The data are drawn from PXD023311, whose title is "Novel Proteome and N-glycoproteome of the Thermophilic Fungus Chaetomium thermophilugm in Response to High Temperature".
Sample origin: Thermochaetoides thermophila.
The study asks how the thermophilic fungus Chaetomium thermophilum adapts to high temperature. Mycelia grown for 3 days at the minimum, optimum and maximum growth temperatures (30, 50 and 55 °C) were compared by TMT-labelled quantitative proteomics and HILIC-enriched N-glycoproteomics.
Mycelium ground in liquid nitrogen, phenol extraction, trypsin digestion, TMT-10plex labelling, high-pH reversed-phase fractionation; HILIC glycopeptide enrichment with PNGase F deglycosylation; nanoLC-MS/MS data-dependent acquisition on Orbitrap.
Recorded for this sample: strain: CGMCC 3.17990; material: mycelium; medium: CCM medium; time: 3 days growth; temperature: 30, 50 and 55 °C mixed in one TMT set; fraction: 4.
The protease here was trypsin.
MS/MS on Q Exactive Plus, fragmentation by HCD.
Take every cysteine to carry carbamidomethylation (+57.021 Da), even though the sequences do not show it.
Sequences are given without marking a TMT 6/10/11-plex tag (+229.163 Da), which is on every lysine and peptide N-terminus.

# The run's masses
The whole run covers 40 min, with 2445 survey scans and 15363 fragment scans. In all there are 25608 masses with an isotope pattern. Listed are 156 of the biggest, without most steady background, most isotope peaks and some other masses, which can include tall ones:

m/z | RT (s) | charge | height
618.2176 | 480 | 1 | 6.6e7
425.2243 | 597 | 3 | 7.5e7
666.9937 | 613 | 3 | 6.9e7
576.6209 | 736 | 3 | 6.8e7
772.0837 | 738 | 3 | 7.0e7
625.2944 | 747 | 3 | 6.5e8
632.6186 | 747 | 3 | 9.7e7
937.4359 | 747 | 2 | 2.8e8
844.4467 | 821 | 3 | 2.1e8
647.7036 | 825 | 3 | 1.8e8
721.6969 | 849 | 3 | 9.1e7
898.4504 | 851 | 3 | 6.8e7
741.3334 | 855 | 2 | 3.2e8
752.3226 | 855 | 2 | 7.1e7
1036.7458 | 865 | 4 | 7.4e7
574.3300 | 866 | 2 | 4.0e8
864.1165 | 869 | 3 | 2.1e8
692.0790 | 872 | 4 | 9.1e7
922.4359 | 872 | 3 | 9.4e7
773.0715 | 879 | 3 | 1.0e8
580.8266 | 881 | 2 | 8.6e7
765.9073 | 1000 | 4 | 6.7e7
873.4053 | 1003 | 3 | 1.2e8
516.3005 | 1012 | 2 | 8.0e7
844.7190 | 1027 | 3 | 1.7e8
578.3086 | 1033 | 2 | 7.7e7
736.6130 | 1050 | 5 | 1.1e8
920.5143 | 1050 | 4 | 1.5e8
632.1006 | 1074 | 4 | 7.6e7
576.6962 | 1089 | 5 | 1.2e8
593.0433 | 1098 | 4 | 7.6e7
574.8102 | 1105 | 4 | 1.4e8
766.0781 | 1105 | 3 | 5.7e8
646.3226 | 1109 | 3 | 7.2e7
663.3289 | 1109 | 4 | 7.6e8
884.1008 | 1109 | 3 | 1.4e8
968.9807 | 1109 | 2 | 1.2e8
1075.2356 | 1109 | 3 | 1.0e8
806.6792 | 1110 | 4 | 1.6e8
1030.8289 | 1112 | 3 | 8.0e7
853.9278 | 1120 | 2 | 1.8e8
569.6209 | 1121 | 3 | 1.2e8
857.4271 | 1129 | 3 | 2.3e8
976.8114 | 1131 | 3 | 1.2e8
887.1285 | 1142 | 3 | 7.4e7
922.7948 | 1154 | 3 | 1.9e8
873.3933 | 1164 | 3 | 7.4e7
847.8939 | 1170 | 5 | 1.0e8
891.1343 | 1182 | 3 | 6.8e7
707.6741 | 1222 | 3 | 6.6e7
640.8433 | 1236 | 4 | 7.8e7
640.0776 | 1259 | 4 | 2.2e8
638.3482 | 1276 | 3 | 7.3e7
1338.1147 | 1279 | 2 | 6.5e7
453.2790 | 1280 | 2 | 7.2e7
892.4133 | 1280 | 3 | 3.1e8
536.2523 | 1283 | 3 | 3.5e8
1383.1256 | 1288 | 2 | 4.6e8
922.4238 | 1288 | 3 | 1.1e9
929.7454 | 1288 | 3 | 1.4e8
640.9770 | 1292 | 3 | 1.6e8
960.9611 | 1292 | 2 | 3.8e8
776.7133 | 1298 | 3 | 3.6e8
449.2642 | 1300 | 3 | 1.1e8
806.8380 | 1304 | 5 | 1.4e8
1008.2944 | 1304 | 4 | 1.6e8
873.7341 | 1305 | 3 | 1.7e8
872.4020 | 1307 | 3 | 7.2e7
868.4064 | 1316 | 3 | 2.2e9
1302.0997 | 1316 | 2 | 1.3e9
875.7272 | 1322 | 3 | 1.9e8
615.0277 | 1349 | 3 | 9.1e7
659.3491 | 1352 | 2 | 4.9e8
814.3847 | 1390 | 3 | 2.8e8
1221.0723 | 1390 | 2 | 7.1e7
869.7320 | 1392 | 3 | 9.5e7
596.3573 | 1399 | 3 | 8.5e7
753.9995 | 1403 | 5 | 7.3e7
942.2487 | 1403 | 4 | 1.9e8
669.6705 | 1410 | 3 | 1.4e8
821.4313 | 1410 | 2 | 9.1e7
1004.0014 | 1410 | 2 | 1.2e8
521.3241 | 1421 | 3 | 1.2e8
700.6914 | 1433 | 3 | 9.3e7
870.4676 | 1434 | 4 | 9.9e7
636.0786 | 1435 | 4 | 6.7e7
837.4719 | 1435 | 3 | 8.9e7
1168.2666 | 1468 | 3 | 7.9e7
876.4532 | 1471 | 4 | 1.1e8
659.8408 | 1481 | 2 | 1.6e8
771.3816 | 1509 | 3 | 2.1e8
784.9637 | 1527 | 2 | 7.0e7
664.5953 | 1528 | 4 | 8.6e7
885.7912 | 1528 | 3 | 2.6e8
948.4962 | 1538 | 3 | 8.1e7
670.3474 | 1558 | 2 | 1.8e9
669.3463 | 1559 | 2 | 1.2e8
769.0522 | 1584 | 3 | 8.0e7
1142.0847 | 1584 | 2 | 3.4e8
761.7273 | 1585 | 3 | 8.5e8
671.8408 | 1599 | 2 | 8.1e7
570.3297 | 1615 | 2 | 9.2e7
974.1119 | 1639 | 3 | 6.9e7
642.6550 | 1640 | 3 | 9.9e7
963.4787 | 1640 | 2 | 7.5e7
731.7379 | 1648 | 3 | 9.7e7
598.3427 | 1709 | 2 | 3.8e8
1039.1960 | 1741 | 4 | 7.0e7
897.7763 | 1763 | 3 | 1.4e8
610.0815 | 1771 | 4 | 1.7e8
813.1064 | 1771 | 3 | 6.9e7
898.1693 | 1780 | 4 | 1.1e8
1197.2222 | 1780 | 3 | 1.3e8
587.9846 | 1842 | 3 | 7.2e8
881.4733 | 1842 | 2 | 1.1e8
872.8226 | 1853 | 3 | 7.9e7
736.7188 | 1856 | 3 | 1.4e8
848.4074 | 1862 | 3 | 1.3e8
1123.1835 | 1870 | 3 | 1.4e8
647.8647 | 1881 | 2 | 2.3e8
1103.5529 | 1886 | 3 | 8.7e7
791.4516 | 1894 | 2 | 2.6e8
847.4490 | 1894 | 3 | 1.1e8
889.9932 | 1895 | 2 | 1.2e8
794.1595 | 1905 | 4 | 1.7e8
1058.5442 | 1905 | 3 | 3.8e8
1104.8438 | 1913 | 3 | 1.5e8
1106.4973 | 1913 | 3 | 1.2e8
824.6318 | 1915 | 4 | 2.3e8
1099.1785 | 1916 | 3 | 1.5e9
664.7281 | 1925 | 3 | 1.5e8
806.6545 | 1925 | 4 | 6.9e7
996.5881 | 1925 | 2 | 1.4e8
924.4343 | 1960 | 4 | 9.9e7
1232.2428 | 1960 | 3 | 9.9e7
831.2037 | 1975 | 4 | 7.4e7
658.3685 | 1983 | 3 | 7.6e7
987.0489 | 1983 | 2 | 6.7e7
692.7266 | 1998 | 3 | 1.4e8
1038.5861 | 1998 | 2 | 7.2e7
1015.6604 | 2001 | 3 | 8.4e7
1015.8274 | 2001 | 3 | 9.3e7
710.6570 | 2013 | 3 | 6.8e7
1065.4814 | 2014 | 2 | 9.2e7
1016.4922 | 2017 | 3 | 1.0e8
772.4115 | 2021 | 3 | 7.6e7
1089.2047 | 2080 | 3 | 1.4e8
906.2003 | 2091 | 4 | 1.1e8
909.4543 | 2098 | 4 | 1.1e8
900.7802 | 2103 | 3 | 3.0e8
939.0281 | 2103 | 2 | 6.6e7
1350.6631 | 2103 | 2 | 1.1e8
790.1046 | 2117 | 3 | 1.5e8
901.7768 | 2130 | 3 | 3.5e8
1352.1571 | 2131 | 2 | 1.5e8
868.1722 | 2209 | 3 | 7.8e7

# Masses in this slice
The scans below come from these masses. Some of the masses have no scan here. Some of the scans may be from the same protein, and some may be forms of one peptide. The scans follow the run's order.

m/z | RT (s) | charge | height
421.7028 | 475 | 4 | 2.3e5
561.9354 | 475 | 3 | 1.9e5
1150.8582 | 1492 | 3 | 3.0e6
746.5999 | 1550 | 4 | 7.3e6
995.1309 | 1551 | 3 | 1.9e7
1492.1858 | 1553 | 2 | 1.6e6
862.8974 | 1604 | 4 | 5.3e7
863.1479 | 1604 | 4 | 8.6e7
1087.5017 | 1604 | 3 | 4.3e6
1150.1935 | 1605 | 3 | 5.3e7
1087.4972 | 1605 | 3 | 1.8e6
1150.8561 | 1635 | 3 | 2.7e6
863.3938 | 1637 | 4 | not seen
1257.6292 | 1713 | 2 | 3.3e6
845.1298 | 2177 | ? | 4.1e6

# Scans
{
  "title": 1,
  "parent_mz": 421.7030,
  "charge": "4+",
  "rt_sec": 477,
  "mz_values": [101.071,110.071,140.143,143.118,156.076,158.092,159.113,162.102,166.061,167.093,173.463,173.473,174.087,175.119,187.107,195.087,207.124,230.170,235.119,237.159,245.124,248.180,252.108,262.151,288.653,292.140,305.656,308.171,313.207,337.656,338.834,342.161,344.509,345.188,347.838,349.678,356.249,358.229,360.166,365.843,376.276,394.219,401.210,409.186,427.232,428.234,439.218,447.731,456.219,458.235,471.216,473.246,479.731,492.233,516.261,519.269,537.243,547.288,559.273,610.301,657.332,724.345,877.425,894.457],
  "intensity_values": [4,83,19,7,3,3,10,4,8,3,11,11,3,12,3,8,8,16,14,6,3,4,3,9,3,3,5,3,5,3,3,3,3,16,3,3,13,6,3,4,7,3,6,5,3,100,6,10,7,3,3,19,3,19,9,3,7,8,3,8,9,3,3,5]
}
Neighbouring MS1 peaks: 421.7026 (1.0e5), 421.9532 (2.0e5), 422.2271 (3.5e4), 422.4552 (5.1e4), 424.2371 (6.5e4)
Labelled peaks: 175.119 (y1 +R); 262.151 (y2 +S); 409.186 (y3 +M(ox)); 537.243 (y4 +Q); 337.656 (y5 2+ +H); 479.731 (y8 2+ +GLN); 365.843 (y9 3+ +H); 492.233 (b2 +M(ox)D); 158.092 (y1-NH3); 245.124 (y2-NH3); 345.188 (y3-CH4SO); 473.246 (y4-CH4SO); 305.656 (y5-CH4SO 2+); 724.345 (y6-CH4SO); 894.457 (y8-CH4SO); 447.731 (y8-CH4SO 2+); 471.216 (y8-NH3 2+); 428.234 (b2-CH4SO); 292.140 (internal-PHG); 308.171 (internal-HGL); 519.269 (internal-PHGLN); 101.071 (imm(Q)); 110.071 (imm(H)); 230.170 (cleaved tag)
Proposed sequence: M(ox)DPHGLNHQM(ox)SR
Chance of being right: 99%
Not ruled out: none close

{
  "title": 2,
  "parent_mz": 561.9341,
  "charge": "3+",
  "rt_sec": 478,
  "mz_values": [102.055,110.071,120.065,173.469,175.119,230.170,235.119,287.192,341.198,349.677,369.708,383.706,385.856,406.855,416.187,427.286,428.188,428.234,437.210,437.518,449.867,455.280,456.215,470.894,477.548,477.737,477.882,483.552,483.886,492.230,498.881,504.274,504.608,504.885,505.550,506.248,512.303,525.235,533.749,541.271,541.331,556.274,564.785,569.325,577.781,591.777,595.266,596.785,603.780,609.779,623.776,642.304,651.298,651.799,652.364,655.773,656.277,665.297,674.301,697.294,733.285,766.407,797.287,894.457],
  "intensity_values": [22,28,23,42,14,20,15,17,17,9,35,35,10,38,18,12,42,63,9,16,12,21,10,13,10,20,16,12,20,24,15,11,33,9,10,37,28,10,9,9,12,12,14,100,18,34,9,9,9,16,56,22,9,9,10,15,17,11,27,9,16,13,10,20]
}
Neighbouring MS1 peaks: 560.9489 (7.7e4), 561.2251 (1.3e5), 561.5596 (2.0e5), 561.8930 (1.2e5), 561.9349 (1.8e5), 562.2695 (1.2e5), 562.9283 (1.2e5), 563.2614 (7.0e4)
Labelled peaks: 175.119 (y1 +R); 674.301 (y5); 596.785 (y10 2+); 492.230 (b2 +M(ox)D); 894.457 (y8-CH4SO); 564.785 (y10-CH4SO 2+); 428.234 (b2-CH4SO); 110.071 (imm(H)); 230.170 (cleaved tag)
Proposed sequence: M(ox)DPHGLNHQM(ox)SR
Chance of being right: 85%
Not ruled out: none close

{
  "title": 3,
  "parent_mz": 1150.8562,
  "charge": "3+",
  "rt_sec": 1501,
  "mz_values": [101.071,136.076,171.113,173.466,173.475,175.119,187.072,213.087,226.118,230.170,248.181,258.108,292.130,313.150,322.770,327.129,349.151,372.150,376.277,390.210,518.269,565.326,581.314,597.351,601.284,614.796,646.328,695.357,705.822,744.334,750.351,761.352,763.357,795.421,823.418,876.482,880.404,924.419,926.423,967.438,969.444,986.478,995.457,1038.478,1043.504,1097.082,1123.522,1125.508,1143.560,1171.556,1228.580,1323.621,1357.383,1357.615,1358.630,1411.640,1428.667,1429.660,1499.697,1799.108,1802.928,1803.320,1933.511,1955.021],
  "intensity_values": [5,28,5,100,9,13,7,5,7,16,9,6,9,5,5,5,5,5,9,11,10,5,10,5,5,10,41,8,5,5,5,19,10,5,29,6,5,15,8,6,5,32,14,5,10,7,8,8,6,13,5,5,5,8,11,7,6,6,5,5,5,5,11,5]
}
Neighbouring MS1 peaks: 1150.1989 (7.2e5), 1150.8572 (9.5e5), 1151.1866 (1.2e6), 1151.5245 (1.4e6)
Labelled peaks: 175.119 (y1 +R); 390.210 (y3 +SQ); 518.269 (y4 +Q); 646.328 (y5 +Q); 761.352 (y6 +N(deam)); 924.419 (y7 +Y); 995.457 (y8 +A); 1123.522 (y9 +Q); 581.314 (b3 +TSY); 695.357 (b4 +N); 823.418 (b5 +Q); 986.478 (b6 +Y); 1043.504 (b7 +G); 1171.556 (b8 +Q); 1228.580 (b9 +G); 1357.615 (b10 +E); 1428.667 (b11 +A); 1499.697 (b12 +A); 744.334 (y6-NH3); 969.444 (b6-NH3); 1411.640 (b11-NH3); 795.421 (a5); 1143.560 (a8); 187.072 (internal-GE); 258.108 (internal-GEA); 292.130 (internal-QY); 349.151 (internal-QYG); 372.150 (internal-N(deam)QQ); 101.071 (imm(Q)); 136.076 (imm(Y)); 230.170 (cleaved tag); 1429.660 (b11 isotope)
Proposed sequence: TSYNQYGQGEAASYYQSAQQAYN(deam)QQSQR via the M+1 peak
Chance of being right: 85%
Not ruled out: none close

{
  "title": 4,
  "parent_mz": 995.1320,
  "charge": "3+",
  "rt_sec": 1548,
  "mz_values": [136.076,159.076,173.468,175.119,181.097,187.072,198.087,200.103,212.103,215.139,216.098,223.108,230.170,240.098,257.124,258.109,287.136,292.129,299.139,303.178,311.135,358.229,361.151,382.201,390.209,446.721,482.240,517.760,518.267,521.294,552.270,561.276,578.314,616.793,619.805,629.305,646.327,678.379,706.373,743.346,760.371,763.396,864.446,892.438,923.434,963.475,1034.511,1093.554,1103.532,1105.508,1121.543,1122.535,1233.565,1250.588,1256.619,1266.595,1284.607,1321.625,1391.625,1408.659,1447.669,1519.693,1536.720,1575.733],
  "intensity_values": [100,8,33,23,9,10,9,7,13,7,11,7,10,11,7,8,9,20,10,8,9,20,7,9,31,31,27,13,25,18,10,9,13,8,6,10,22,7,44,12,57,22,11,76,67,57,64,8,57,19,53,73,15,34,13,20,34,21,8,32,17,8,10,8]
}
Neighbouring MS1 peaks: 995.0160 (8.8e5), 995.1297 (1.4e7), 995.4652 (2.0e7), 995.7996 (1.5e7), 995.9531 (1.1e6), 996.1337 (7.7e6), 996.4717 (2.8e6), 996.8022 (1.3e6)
Labelled peaks: 175.119 (y1 +R); 303.178 (y2 +Q); 390.209 (y3 +S); 518.267 (y4 +Q); 646.327 (y5 +Q); 760.371 (y6 +N); 923.434 (y7 +Y); 1122.535 (y9 +QA); 1250.588 (y10 +Q); 1321.625 (y11 +A); 1408.659 (y12 +S); 1536.720 (y13 +Q); 358.229 (b1 +Q); 521.294 (b2 +Y); 578.314 (b3 +G); 706.373 (b4 +Q); 763.396 (b5 +G); 892.438 (b6 +E); 963.475 (b7 +A); 1034.511 (b8 +A); 1121.543 (b9 +S); 1284.607 (b10 +Y); 1447.669 (b11 +Y); 1575.733 (b12 +Q); 629.305 (y5-NH3); 743.346 (y6-NH3); 1105.508 (y9-NH3); 1233.565 (y10-NH3); 616.793 (y10-H2O 2+); 1391.625 (y12-NH3); 1519.693 (y13-NH3); 1103.532 (b9-H2O); 1266.595 (b10-H2O); 678.379 (a4); 864.446 (a6); 1093.554 (a9); 1256.619 (a10); 159.076 (internal-AS); 187.072 (internal-GE); 198.087 (internal-QS-H2O); 200.103 (internal-AQ); 216.098 (internal-QS); 240.098 (internal-GEA-H2O); 257.124 (internal-QQ); 258.109 (internal-GEA); 287.136 (internal-QSA); 292.129 (internal-YQ); 136.076 (imm(Y)); 230.170 (cleaved tag)
Proposed sequence: QYGQGEAASYYQSAQQAYNQQSQR
Chance of being right: 99%
Not ruled out: none close

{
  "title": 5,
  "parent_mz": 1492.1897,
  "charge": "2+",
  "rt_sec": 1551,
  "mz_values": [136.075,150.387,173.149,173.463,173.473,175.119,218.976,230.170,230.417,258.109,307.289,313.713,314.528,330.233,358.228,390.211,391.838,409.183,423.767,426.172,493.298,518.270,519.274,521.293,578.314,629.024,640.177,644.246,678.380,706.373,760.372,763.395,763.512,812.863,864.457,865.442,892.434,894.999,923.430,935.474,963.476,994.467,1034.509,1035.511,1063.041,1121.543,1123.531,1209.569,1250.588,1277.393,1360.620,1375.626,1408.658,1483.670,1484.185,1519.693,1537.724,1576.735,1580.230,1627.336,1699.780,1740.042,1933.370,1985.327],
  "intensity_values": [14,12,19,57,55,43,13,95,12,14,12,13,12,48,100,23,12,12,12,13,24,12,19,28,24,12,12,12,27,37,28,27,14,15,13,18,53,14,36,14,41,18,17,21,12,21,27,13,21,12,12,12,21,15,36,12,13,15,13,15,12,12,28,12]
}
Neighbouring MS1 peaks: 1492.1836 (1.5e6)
The same neutral mass as scan 4, at another charge and at about the same time. Shared peaks include that scan's b9, y1, y3, y4, y6, y7, y10 and y12.
Labelled peaks: 175.119 (y1 +R); 390.211 (y3 +SQ); 518.270 (y4 +Q); 760.372 (y6 +NQ); 923.430 (y7 +Y); 994.467 (y8 +A); 1250.588 (y10 +QQ); 1408.658 (y12 +SA); 1699.780 (y14 +YQ); 358.228 (b1 +Q); 521.293 (b2 +Y); 578.314 (b3 +G); 706.373 (b4 +Q); 763.395 (b5 +G); 892.434 (b6 +E); 963.476 (b7 +A); 1034.509 (b8 +A); 1121.543 (b9 +S); 1519.693 (y13-NH3); 330.233 (a1); 493.298 (a2); 678.380 (a4); 935.474 (a7); 1483.670 (parent-NH3 2+); 258.109 (internal-GEA); 136.075 (imm(Y)); 230.170 (cleaved tag); 1035.511 (b8 isotope)
Proposed sequence: QYGQGEAASYYQSAQQAYNQQSQR
Chance of being right: 99%
Not ruled out: none close

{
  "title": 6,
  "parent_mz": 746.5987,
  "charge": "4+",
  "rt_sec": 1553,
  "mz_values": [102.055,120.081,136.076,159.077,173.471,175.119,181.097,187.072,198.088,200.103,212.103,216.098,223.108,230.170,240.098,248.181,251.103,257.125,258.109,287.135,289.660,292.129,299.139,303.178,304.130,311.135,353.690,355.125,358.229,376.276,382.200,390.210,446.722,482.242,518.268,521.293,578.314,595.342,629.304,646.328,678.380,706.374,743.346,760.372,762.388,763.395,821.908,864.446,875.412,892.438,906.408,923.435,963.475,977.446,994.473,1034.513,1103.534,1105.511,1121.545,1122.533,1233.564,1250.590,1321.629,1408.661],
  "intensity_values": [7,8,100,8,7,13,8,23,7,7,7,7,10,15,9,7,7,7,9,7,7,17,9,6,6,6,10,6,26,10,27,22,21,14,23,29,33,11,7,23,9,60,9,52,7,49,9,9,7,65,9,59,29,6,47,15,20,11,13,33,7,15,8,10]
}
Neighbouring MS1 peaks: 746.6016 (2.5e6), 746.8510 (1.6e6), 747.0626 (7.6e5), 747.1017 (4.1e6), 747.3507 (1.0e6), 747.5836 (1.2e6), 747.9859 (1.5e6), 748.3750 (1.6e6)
Same neutral mass as scan 5, at another charge and at about the same time. The peaks in common include that scan's y1, y3, y4, y6, y7, y8, y10 and y12.
Labelled peaks: 175.119 (y1 +R); 303.178 (y2 +Q); 390.210 (y3 +S); 518.268 (y4 +Q); 646.328 (y5 +Q); 760.372 (y6 +N); 923.435 (y7 +Y); 994.473 (y8 +A); 1122.533 (y9 +Q); 1250.590 (y10 +Q); 1321.629 (y11 +A); 1408.661 (y12 +S); 358.229 (b1 +Q); 521.293 (b2 +Y); 578.314 (b3 +G); 706.374 (b4 +Q); 763.395 (b5 +G); 892.438 (b6 +E); 963.475 (b7 +A); 1034.513 (b8 +A); 1121.545 (b9 +S); 629.304 (y5-NH3); 743.346 (y6-NH3); 906.408 (y7-NH3); 977.446 (y8-NH3); 1105.511 (y9-NH3); 1233.564 (y10-NH3); 875.412 (b6-NH3); 1103.534 (b9-H2O); 678.380 (a4); 864.446 (a6); 159.077 (internal-AS); 187.072 (internal-GE); 198.088 (internal-QS-H2O); 200.103 (internal-AQ); 216.098 (internal-QS); 223.108 (internal-SY-CO); 240.098 (internal-GEA-H2O); 251.103 (internal-SY); 257.125 (internal-QQ); 258.109 (internal-GEA); 287.135 (internal-QSA); 292.129 (internal-YQ); 102.055 (imm(E)); 136.076 (imm(Y)); 230.170 (cleaved tag)
Proposed sequence: QYGQGEAASYYQSAQQAYNQQSQR
Chance of being right: 99%
Not ruled out: none close

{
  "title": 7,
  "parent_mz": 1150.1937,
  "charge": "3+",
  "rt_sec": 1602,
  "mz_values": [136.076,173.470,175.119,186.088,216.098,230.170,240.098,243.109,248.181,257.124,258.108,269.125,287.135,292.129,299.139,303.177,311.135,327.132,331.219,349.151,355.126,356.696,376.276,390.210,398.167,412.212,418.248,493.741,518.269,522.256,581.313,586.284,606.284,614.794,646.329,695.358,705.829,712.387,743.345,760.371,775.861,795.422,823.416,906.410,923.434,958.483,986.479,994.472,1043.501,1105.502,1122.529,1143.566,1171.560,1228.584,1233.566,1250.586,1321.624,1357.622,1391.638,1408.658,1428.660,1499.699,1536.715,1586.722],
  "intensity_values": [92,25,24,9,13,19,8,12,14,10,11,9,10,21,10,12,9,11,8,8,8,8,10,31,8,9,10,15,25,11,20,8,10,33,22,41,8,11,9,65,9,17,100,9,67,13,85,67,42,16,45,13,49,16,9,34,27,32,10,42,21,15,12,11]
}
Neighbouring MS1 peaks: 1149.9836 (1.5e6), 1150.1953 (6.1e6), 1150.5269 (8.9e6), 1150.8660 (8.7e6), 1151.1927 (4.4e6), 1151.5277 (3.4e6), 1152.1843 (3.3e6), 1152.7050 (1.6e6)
Against scan 4, this peptide measures about 465.19 Da heavier. Shared peaks include that scan's y5, y6, y7, y9, y10, y11, y12 and y13. Moved by the same mass: that scan's b1 to 823.416 (b5 here), b2 to 986.479 (b6 here), b3 to 1043.501 (b7 here), b4 to 1171.560 (b8 here), b5 to 1228.584 (b9 here).
Labelled peaks: 175.119 (y1 +R); 303.177 (y2 +Q); 390.210 (y3 +S); 518.269 (y4 +Q); 646.329 (y5 +Q); 760.371 (y6 +N); 923.434 (y7 +Y); 994.472 (y8 +A); 1122.529 (y9 +Q); 1250.586 (y10 +Q); 1321.624 (y11 +A); 1408.658 (y12 +S); 1536.715 (y13 +Q); 331.219 (b1 +T); 418.248 (b2 +S); 581.313 (b3 +Y); 695.358 (b4 +N); 823.416 (b5 +Q); 986.479 (b6 +Y); 1043.501 (b7 +G); 1171.560 (b8 +Q); 1228.584 (b9 +G); 1357.622 (b10 +E); 1428.660 (b11 +A); 1499.699 (b12 +A); 1586.722 (b13 +S); 743.345 (y6-NH3); 906.410 (y7-NH3); 1105.502 (y9-NH3); 1233.566 (y10-NH3); 1391.638 (y12-NH3); 795.422 (a5); 958.483 (a6); 1143.566 (a8); 186.088 (internal-GQ); 216.098 (internal-QS); 240.098 (internal-GEA-H2O); 243.109 (internal-NQ); 257.124 (internal-QQ); 258.108 (internal-GEA); 269.125 (internal-QSA-H2O); 287.135 (internal-QSA); 292.129 (internal-QY); 299.139 (internal-YY-CO); 327.132 (internal-YY); 349.151 (internal-QYG); 136.076 (imm(Y)); 230.170 (cleaved tag)
Proposed sequence: TSYNQYGQGEAASYYQSAQQAYNQQSQR
Chance of being right: 99%
Not ruled out: none close

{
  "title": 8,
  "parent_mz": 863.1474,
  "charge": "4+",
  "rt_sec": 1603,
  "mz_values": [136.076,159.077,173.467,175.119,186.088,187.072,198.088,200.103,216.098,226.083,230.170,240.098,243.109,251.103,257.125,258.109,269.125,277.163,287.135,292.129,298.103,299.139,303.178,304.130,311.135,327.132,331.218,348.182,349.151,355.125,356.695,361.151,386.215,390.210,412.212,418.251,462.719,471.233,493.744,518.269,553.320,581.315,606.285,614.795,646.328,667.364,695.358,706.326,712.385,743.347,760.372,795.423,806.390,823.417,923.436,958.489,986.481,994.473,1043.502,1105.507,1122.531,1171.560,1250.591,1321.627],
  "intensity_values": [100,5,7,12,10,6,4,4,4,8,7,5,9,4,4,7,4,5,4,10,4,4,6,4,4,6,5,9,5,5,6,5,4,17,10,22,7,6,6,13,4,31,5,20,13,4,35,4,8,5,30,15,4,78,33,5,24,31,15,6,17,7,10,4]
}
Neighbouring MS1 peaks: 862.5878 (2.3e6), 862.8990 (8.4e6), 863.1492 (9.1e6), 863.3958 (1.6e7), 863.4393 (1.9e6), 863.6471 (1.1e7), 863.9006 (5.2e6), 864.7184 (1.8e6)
Labelled peaks: 175.119 (y1 +R); 303.178 (y2 +Q); 390.210 (y3 +S); 518.269 (y4 +Q); 646.328 (y5 +Q); 760.372 (y6 +N); 923.436 (y7 +Y); 994.473 (y8 +A); 1122.531 (y9 +Q); 1250.591 (y10 +Q); 1321.627 (y11 +A); 331.218 (b1 +T); 418.251 (b2 +S); 581.315 (b3 +Y); 695.358 (b4 +N); 823.417 (b5 +Q); 986.481 (b6 +Y); 1043.502 (b7 +G); 1171.560 (b8 +Q); 743.347 (y6-NH3); 1105.507 (y9-NH3); 806.390 (b5-NH3); 553.320 (a3); 667.364 (a4); 795.423 (a5); 958.489 (a6); 159.077 (internal-AS); 186.088 (internal-GQ); 187.072 (internal-GE); 198.088 (internal-QS-H2O); 200.103 (internal-AQ); 216.098 (internal-QS); 240.098 (internal-GEA-H2O); 243.109 (internal-NQ); 251.103 (internal-SY); 257.125 (internal-QQ); 258.109 (internal-GEA); 269.125 (internal-QSA-H2O); 287.135 (internal-QSA); 292.129 (internal-QY); 349.151 (internal-QYG); 136.076 (imm(Y)); 230.170 (cleaved tag)
Proposed sequence: TSYNQYGQGEAASYYQSAQQAYNQQSQR via the M+1 peak
Chance of being right: 95%
Not ruled out: none close

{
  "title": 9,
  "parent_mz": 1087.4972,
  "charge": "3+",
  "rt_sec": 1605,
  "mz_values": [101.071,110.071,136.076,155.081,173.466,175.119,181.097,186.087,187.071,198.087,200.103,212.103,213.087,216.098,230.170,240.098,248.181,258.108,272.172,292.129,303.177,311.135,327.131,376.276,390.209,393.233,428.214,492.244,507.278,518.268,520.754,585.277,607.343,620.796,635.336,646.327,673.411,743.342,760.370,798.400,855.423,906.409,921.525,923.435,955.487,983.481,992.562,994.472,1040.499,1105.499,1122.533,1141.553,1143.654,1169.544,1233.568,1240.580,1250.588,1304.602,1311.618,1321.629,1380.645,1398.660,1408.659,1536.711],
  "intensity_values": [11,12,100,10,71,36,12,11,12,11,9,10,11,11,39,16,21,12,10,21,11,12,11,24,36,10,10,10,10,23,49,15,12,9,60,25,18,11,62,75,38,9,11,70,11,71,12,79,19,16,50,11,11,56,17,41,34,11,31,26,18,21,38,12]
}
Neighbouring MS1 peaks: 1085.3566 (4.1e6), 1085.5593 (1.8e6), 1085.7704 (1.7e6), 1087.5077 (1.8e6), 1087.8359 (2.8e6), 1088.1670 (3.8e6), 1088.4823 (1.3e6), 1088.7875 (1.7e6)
Relative to scan 7, the neutral mass is about 188.09 Da lighter. Shared peaks include scan 7's y6, y7, y8, y9, y10, y11, y12 and y13. Shifted by that mass: scan 7's b3 to 393.233 (b1 here), b4 to 507.278 (b2 here), b5 to 635.336 (b3 here), b6 to 798.400 (b4 here), b7 to 855.423 (b5 here).
Labelled peaks: 175.119 (y1 +R); 303.177 (y2 +Q); 390.209 (y3 +S); 518.268 (y4 +Q); 646.327 (y5 +Q); 760.370 (y6 +N); 923.435 (y7 +Y); 994.472 (y8 +A); 1122.533 (y9 +Q); 1250.588 (y10 +Q); 1321.629 (y11 +A); 1408.659 (y12 +S); 1536.711 (y13 +Q); 393.233 (b1 +Y); 507.278 (b2 +N); 635.336 (b3 +Q); 798.400 (b4 +Y); 855.423 (b5 +G); 983.481 (b6 +Q); 1040.499 (b7 +G); 1169.544 (b8 +E); 1240.580 (b9 +A); 1311.618 (b10 +A); 1398.660 (b11 +S); 743.342 (y6-NH3); 906.409 (y7-NH3); 1105.499 (y9-NH3); 1233.568 (y10-NH3); 1304.602 (y11-NH3); 1380.645 (b11-H2O); 607.343 (a3); 955.487 (a6); 1141.553 (a8); 186.087 (internal-GQ); 187.071 (internal-GE); 198.087 (internal-QS-H2O); 200.103 (internal-AQ); 216.098 (internal-QS); 240.098 (internal-GEA-H2O); 258.108 (internal-GEA); 292.129 (internal-QY); 101.071 (imm(Q)); 136.076 (imm(Y)); 230.170 (cleaved tag)
Proposed sequence: YNQYGQGEAASYYQSAQQAYNQQSQR
Chance of being right: 99%
Not ruled out: none close

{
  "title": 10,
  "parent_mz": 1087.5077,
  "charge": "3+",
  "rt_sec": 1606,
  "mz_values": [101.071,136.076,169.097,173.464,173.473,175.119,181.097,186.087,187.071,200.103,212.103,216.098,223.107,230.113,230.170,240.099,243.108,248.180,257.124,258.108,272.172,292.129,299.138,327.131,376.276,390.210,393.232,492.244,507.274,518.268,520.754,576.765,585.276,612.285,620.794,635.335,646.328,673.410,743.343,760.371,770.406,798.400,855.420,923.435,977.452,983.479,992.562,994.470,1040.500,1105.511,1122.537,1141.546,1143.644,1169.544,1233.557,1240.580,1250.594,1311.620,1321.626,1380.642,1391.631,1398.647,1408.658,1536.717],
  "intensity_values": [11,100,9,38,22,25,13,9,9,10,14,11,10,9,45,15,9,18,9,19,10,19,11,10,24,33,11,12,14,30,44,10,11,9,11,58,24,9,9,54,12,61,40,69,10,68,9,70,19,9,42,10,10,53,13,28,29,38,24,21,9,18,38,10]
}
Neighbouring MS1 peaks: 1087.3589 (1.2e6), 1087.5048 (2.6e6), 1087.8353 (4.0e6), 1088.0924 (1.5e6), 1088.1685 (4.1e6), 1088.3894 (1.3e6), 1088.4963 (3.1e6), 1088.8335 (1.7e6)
The same precursor as scan 9 and at about the same time. The peaks in common include scan 9's y6, y7, y8, y9, y10, y11, y12 and y13.
Labelled peaks: 175.119 (y1 +R); 390.210 (y3 +SQ); 518.268 (y4 +Q); 646.328 (y5 +Q); 760.371 (y6 +N); 923.435 (y7 +Y); 994.470 (y8 +A); 1122.537 (y9 +Q); 1250.594 (y10 +Q); 1321.626 (y11 +A); 1408.658 (y12 +S); 1536.717 (y13 +Q); 393.232 (b1 +Y); 507.274 (b2 +N); 635.335 (b3 +Q); 798.400 (b4 +Y); 855.420 (b5 +G); 983.479 (b6 +Q); 1040.500 (b7 +G); 1169.544 (b8 +E); 1240.580 (b9 +A); 1311.620 (b10 +A); 1398.647 (b11 +S); 743.343 (y6-NH3); 977.452 (y8-NH3); 1105.511 (y9-NH3); 1233.557 (y10-NH3); 1391.631 (y12-NH3); 1380.642 (b11-H2O); 770.406 (a4); 1141.546 (a8); 186.087 (internal-GQ); 187.071 (internal-GE); 200.103 (internal-AQ); 212.103 (internal-AAS-H2O); 216.098 (internal-QS); 230.113 (internal-AAS); 240.099 (internal-GEA-H2O); 243.108 (internal-NQ); 257.124 (internal-QQ); 258.108 (internal-GEA); 292.129 (internal-QY); 101.071 (imm(Q)); 136.076 (imm(Y)); 230.170 (cleaved tag)
Proposed sequence: YNQYGQGEAASYYQSAQQAYNQQSQR
Chance of being right: 99%
Not ruled out: none close

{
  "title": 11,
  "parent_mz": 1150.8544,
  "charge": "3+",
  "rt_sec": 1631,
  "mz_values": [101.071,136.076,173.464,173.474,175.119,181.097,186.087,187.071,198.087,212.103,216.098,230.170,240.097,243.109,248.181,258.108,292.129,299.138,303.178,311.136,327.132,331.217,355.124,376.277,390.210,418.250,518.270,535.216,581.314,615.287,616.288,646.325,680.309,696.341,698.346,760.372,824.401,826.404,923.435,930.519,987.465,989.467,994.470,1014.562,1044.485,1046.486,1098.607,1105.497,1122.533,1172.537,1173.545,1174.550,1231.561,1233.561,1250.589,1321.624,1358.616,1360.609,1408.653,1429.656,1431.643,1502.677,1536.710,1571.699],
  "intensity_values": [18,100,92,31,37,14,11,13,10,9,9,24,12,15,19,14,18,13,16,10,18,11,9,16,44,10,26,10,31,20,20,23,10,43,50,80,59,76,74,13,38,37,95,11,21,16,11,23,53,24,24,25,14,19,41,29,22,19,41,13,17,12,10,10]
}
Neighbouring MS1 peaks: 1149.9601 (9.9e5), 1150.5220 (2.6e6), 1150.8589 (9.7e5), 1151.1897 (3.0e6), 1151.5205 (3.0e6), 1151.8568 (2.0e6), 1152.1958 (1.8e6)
Labelled peaks: 175.119 (y1 +R); 303.178 (y2 +Q); 390.210 (y3 +S); 518.270 (y4 +Q); 646.325 (y5 +Q); 760.372 (y6 +N); 923.435 (y7 +Y); 994.470 (y8 +A); 1122.533 (y9 +Q); 1250.589 (y10 +Q); 1321.624 (y11 +A); 1408.653 (y12 +S); 1536.710 (y13 +Q); 1046.486 (y18 2+); 331.217 (b1 +T); 418.250 (b2 +S); 581.314 (b3 +Y); 696.341 (b4 +N(deam)); 824.401 (b5 +Q); 987.465 (b6 +Y); 1044.485 (b7 +G); 1172.537 (b8 +Q); 1358.616 (b10 +GE); 1429.656 (b11 +A); 1105.497 (y9-NH3); 1233.561 (y10-NH3); 186.087 (internal-GQ); 187.071 (internal-GE); 198.087 (internal-QS-H2O); 216.098 (internal-QS); 240.097 (internal-GEA-H2O); 243.109 (internal-NQ); 258.108 (internal-GEA); 292.129 (internal-QY); 299.138 (internal-YY-CO); 327.132 (internal-YY); 101.071 (imm(Q)); 136.076 (imm(Y)); 230.170 (cleaved tag); 1173.545 (b8 isotope); 1174.550 (b8 2nd isotope)
Proposed sequence: TSYN(deam)QYGQGEAASYYQSAQQAYNQQSQR via the M+1 peak
Chance of being right: 90%
Not ruled out: none close

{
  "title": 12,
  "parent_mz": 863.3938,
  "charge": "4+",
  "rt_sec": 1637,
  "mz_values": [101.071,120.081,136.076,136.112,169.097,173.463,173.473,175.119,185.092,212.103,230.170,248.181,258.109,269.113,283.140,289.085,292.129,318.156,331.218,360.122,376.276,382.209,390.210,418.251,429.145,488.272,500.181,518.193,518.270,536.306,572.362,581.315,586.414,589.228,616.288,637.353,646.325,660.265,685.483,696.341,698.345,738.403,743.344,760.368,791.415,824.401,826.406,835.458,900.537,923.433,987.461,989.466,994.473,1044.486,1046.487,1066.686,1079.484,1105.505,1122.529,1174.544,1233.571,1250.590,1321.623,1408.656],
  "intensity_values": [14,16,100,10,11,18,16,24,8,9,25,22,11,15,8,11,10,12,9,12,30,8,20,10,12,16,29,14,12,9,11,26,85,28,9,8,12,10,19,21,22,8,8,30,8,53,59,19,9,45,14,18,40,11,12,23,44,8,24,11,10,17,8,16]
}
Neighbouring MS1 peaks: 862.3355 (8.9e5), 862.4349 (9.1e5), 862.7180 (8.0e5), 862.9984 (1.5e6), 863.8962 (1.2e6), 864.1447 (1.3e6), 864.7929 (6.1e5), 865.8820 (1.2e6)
Labelled peaks: 175.119 (y1 +R); 390.210 (y3 +SQ); 518.270 (y4 +Q); 646.325 (y5 +Q); 760.368 (y6 +N); 923.433 (y7 +Y); 994.473 (y8 +A); 1122.529 (y9 +Q); 1250.590 (y10 +Q); 1321.623 (y11 +A); 1408.656 (y12 +S); 1046.487 (y18 2+); 331.218 (b1 +T); 418.251 (b2 +S); 581.315 (b3 +Y); 696.341 (b4 +N(deam)); 824.401 (b5 +Q); 987.461 (b6 +Y); 1044.486 (b7 +G); 743.344 (y6-NH3); 1105.505 (y9-NH3); 1233.571 (y10-NH3); 258.109 (internal-GEA); 292.129 (internal-QY); 101.071 (imm(Q)); 136.076 (imm(Y)); 230.170 (cleaved tag)
Proposed sequence: TSYN(deam)QYGQGEAASYYQSAQQAYNQQSQR via the M+1 peak
Chance of being right: 85%
Not ruled out: none close

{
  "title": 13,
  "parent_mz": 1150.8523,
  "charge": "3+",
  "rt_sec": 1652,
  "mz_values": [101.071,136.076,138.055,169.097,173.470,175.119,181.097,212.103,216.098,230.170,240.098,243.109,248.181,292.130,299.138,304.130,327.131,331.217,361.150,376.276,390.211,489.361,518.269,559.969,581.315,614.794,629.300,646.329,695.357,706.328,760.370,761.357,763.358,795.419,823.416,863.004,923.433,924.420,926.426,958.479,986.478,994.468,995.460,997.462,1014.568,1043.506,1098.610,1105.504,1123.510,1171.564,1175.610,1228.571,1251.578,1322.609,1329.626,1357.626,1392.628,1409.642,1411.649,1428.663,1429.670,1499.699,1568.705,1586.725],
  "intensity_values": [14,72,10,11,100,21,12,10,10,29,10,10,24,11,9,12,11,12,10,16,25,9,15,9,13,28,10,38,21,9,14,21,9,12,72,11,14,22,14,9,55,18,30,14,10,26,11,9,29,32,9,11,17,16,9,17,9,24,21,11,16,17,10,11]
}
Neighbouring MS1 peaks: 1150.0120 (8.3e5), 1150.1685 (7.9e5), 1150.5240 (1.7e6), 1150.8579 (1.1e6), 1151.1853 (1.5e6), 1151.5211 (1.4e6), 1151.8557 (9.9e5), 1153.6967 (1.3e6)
Labelled peaks: 175.119 (y1 +R); 390.211 (y3 +SQ); 518.269 (y4 +Q); 646.329 (y5 +Q); 761.357 (y6 +N(deam)); 924.420 (y7 +Y); 995.460 (y8 +A); 1123.510 (y9 +Q); 1251.578 (y10 +Q); 1322.609 (y11 +A); 1409.642 (y12 +S); 331.217 (b1 +T); 581.315 (b3 +SY); 695.357 (b4 +N); 823.416 (b5 +Q); 986.478 (b6 +Y); 1043.506 (b7 +G); 1171.564 (b8 +Q); 1228.571 (b9 +G); 1357.626 (b10 +E); 1428.663 (b11 +A); 1499.699 (b12 +A); 1586.725 (b13 +S); 629.300 (y5-NH3); 1105.504 (y9-H2O); 1392.628 (y12-NH3); 1411.649 (b11-NH3); 795.419 (a5); 958.479 (a6); 1329.626 (a10); 216.098 (internal-QS); 243.109 (internal-NQ); 292.130 (internal-QY); 101.071 (imm(Q)); 136.076 (imm(Y)); 230.170 (cleaved tag); 1429.670 (b11 isotope)
Proposed sequence: TSYNQYGQGEAASYYQSAQQAYN(deam)QQSQR via the M+1 peak
Chance of being right: 80%
Not ruled out: TSYNQYGQGEAASYYQ(deam)SAQQAYN(deam)QQSQR 5%
A deamidated peptide is hard to tell from a heavier isotope of the unmodified one.

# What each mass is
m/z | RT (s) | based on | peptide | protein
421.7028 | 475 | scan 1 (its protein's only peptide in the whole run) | M(ox)DPHGLNHQM(ox)SR | DUF8032 domain-containing protein (G0S1L0) (rests on one peptide)
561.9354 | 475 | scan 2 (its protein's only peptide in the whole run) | M(ox)DPHGLNHQM(ox)SR | DUF8032 domain-containing protein (G0S1L0) (rests on one peptide)
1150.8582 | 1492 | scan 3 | TSYNQYGQGEAASYYQSAQQAYN(deam)QQSQR via the M+1 peak | LysM domain-containing protein (G0S5W8)
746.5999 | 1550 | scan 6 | QYGQGEAASYYQSAQQAYNQQSQR | LysM domain-containing protein (G0S5W8)
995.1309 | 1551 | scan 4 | QYGQGEAASYYQSAQQAYNQQSQR | LysM domain-containing protein (G0S5W8)
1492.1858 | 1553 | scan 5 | QYGQGEAASYYQSAQQAYNQQSQR | LysM domain-containing protein (G0S5W8)
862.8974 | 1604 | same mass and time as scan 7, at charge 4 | TSYNQYGQGEAASYYQSAQQAYNQQSQR | LysM domain-containing protein (G0S5W8)
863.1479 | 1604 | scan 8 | TSYNQYGQGEAASYYQSAQQAYNQQSQR via the M+1 peak | LysM domain-containing protein (G0S5W8)
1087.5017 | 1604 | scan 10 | YNQYGQGEAASYYQSAQQAYNQQSQR | LysM domain-containing protein (G0S5W8)
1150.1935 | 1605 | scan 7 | TSYNQYGQGEAASYYQSAQQAYNQQSQR | LysM domain-containing protein (G0S5W8)
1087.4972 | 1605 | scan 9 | YNQYGQGEAASYYQSAQQAYNQQSQR | LysM domain-containing protein (G0S5W8)
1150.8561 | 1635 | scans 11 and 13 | TSYN(deam)QYGQGEAASYYQSAQQAYNQQSQR via the M+1 peak | LysM domain-containing protein (G0S5W8)
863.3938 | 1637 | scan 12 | TSYN(deam)QYGQGEAASYYQSAQQAYNQQSQR via the M+1 peak | LysM domain-containing protein (G0S5W8)
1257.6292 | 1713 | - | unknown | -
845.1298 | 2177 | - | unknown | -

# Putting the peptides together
- Scans 3, 4, 5, 6, 7, 8, 9, 10, 11, 12 and 13: 3 peptides of LysM domain-containing protein (CTHT_0025200, G0S5W8, Chaetomium thermophilum). These scans cover residues 2-29 of its 327 residues.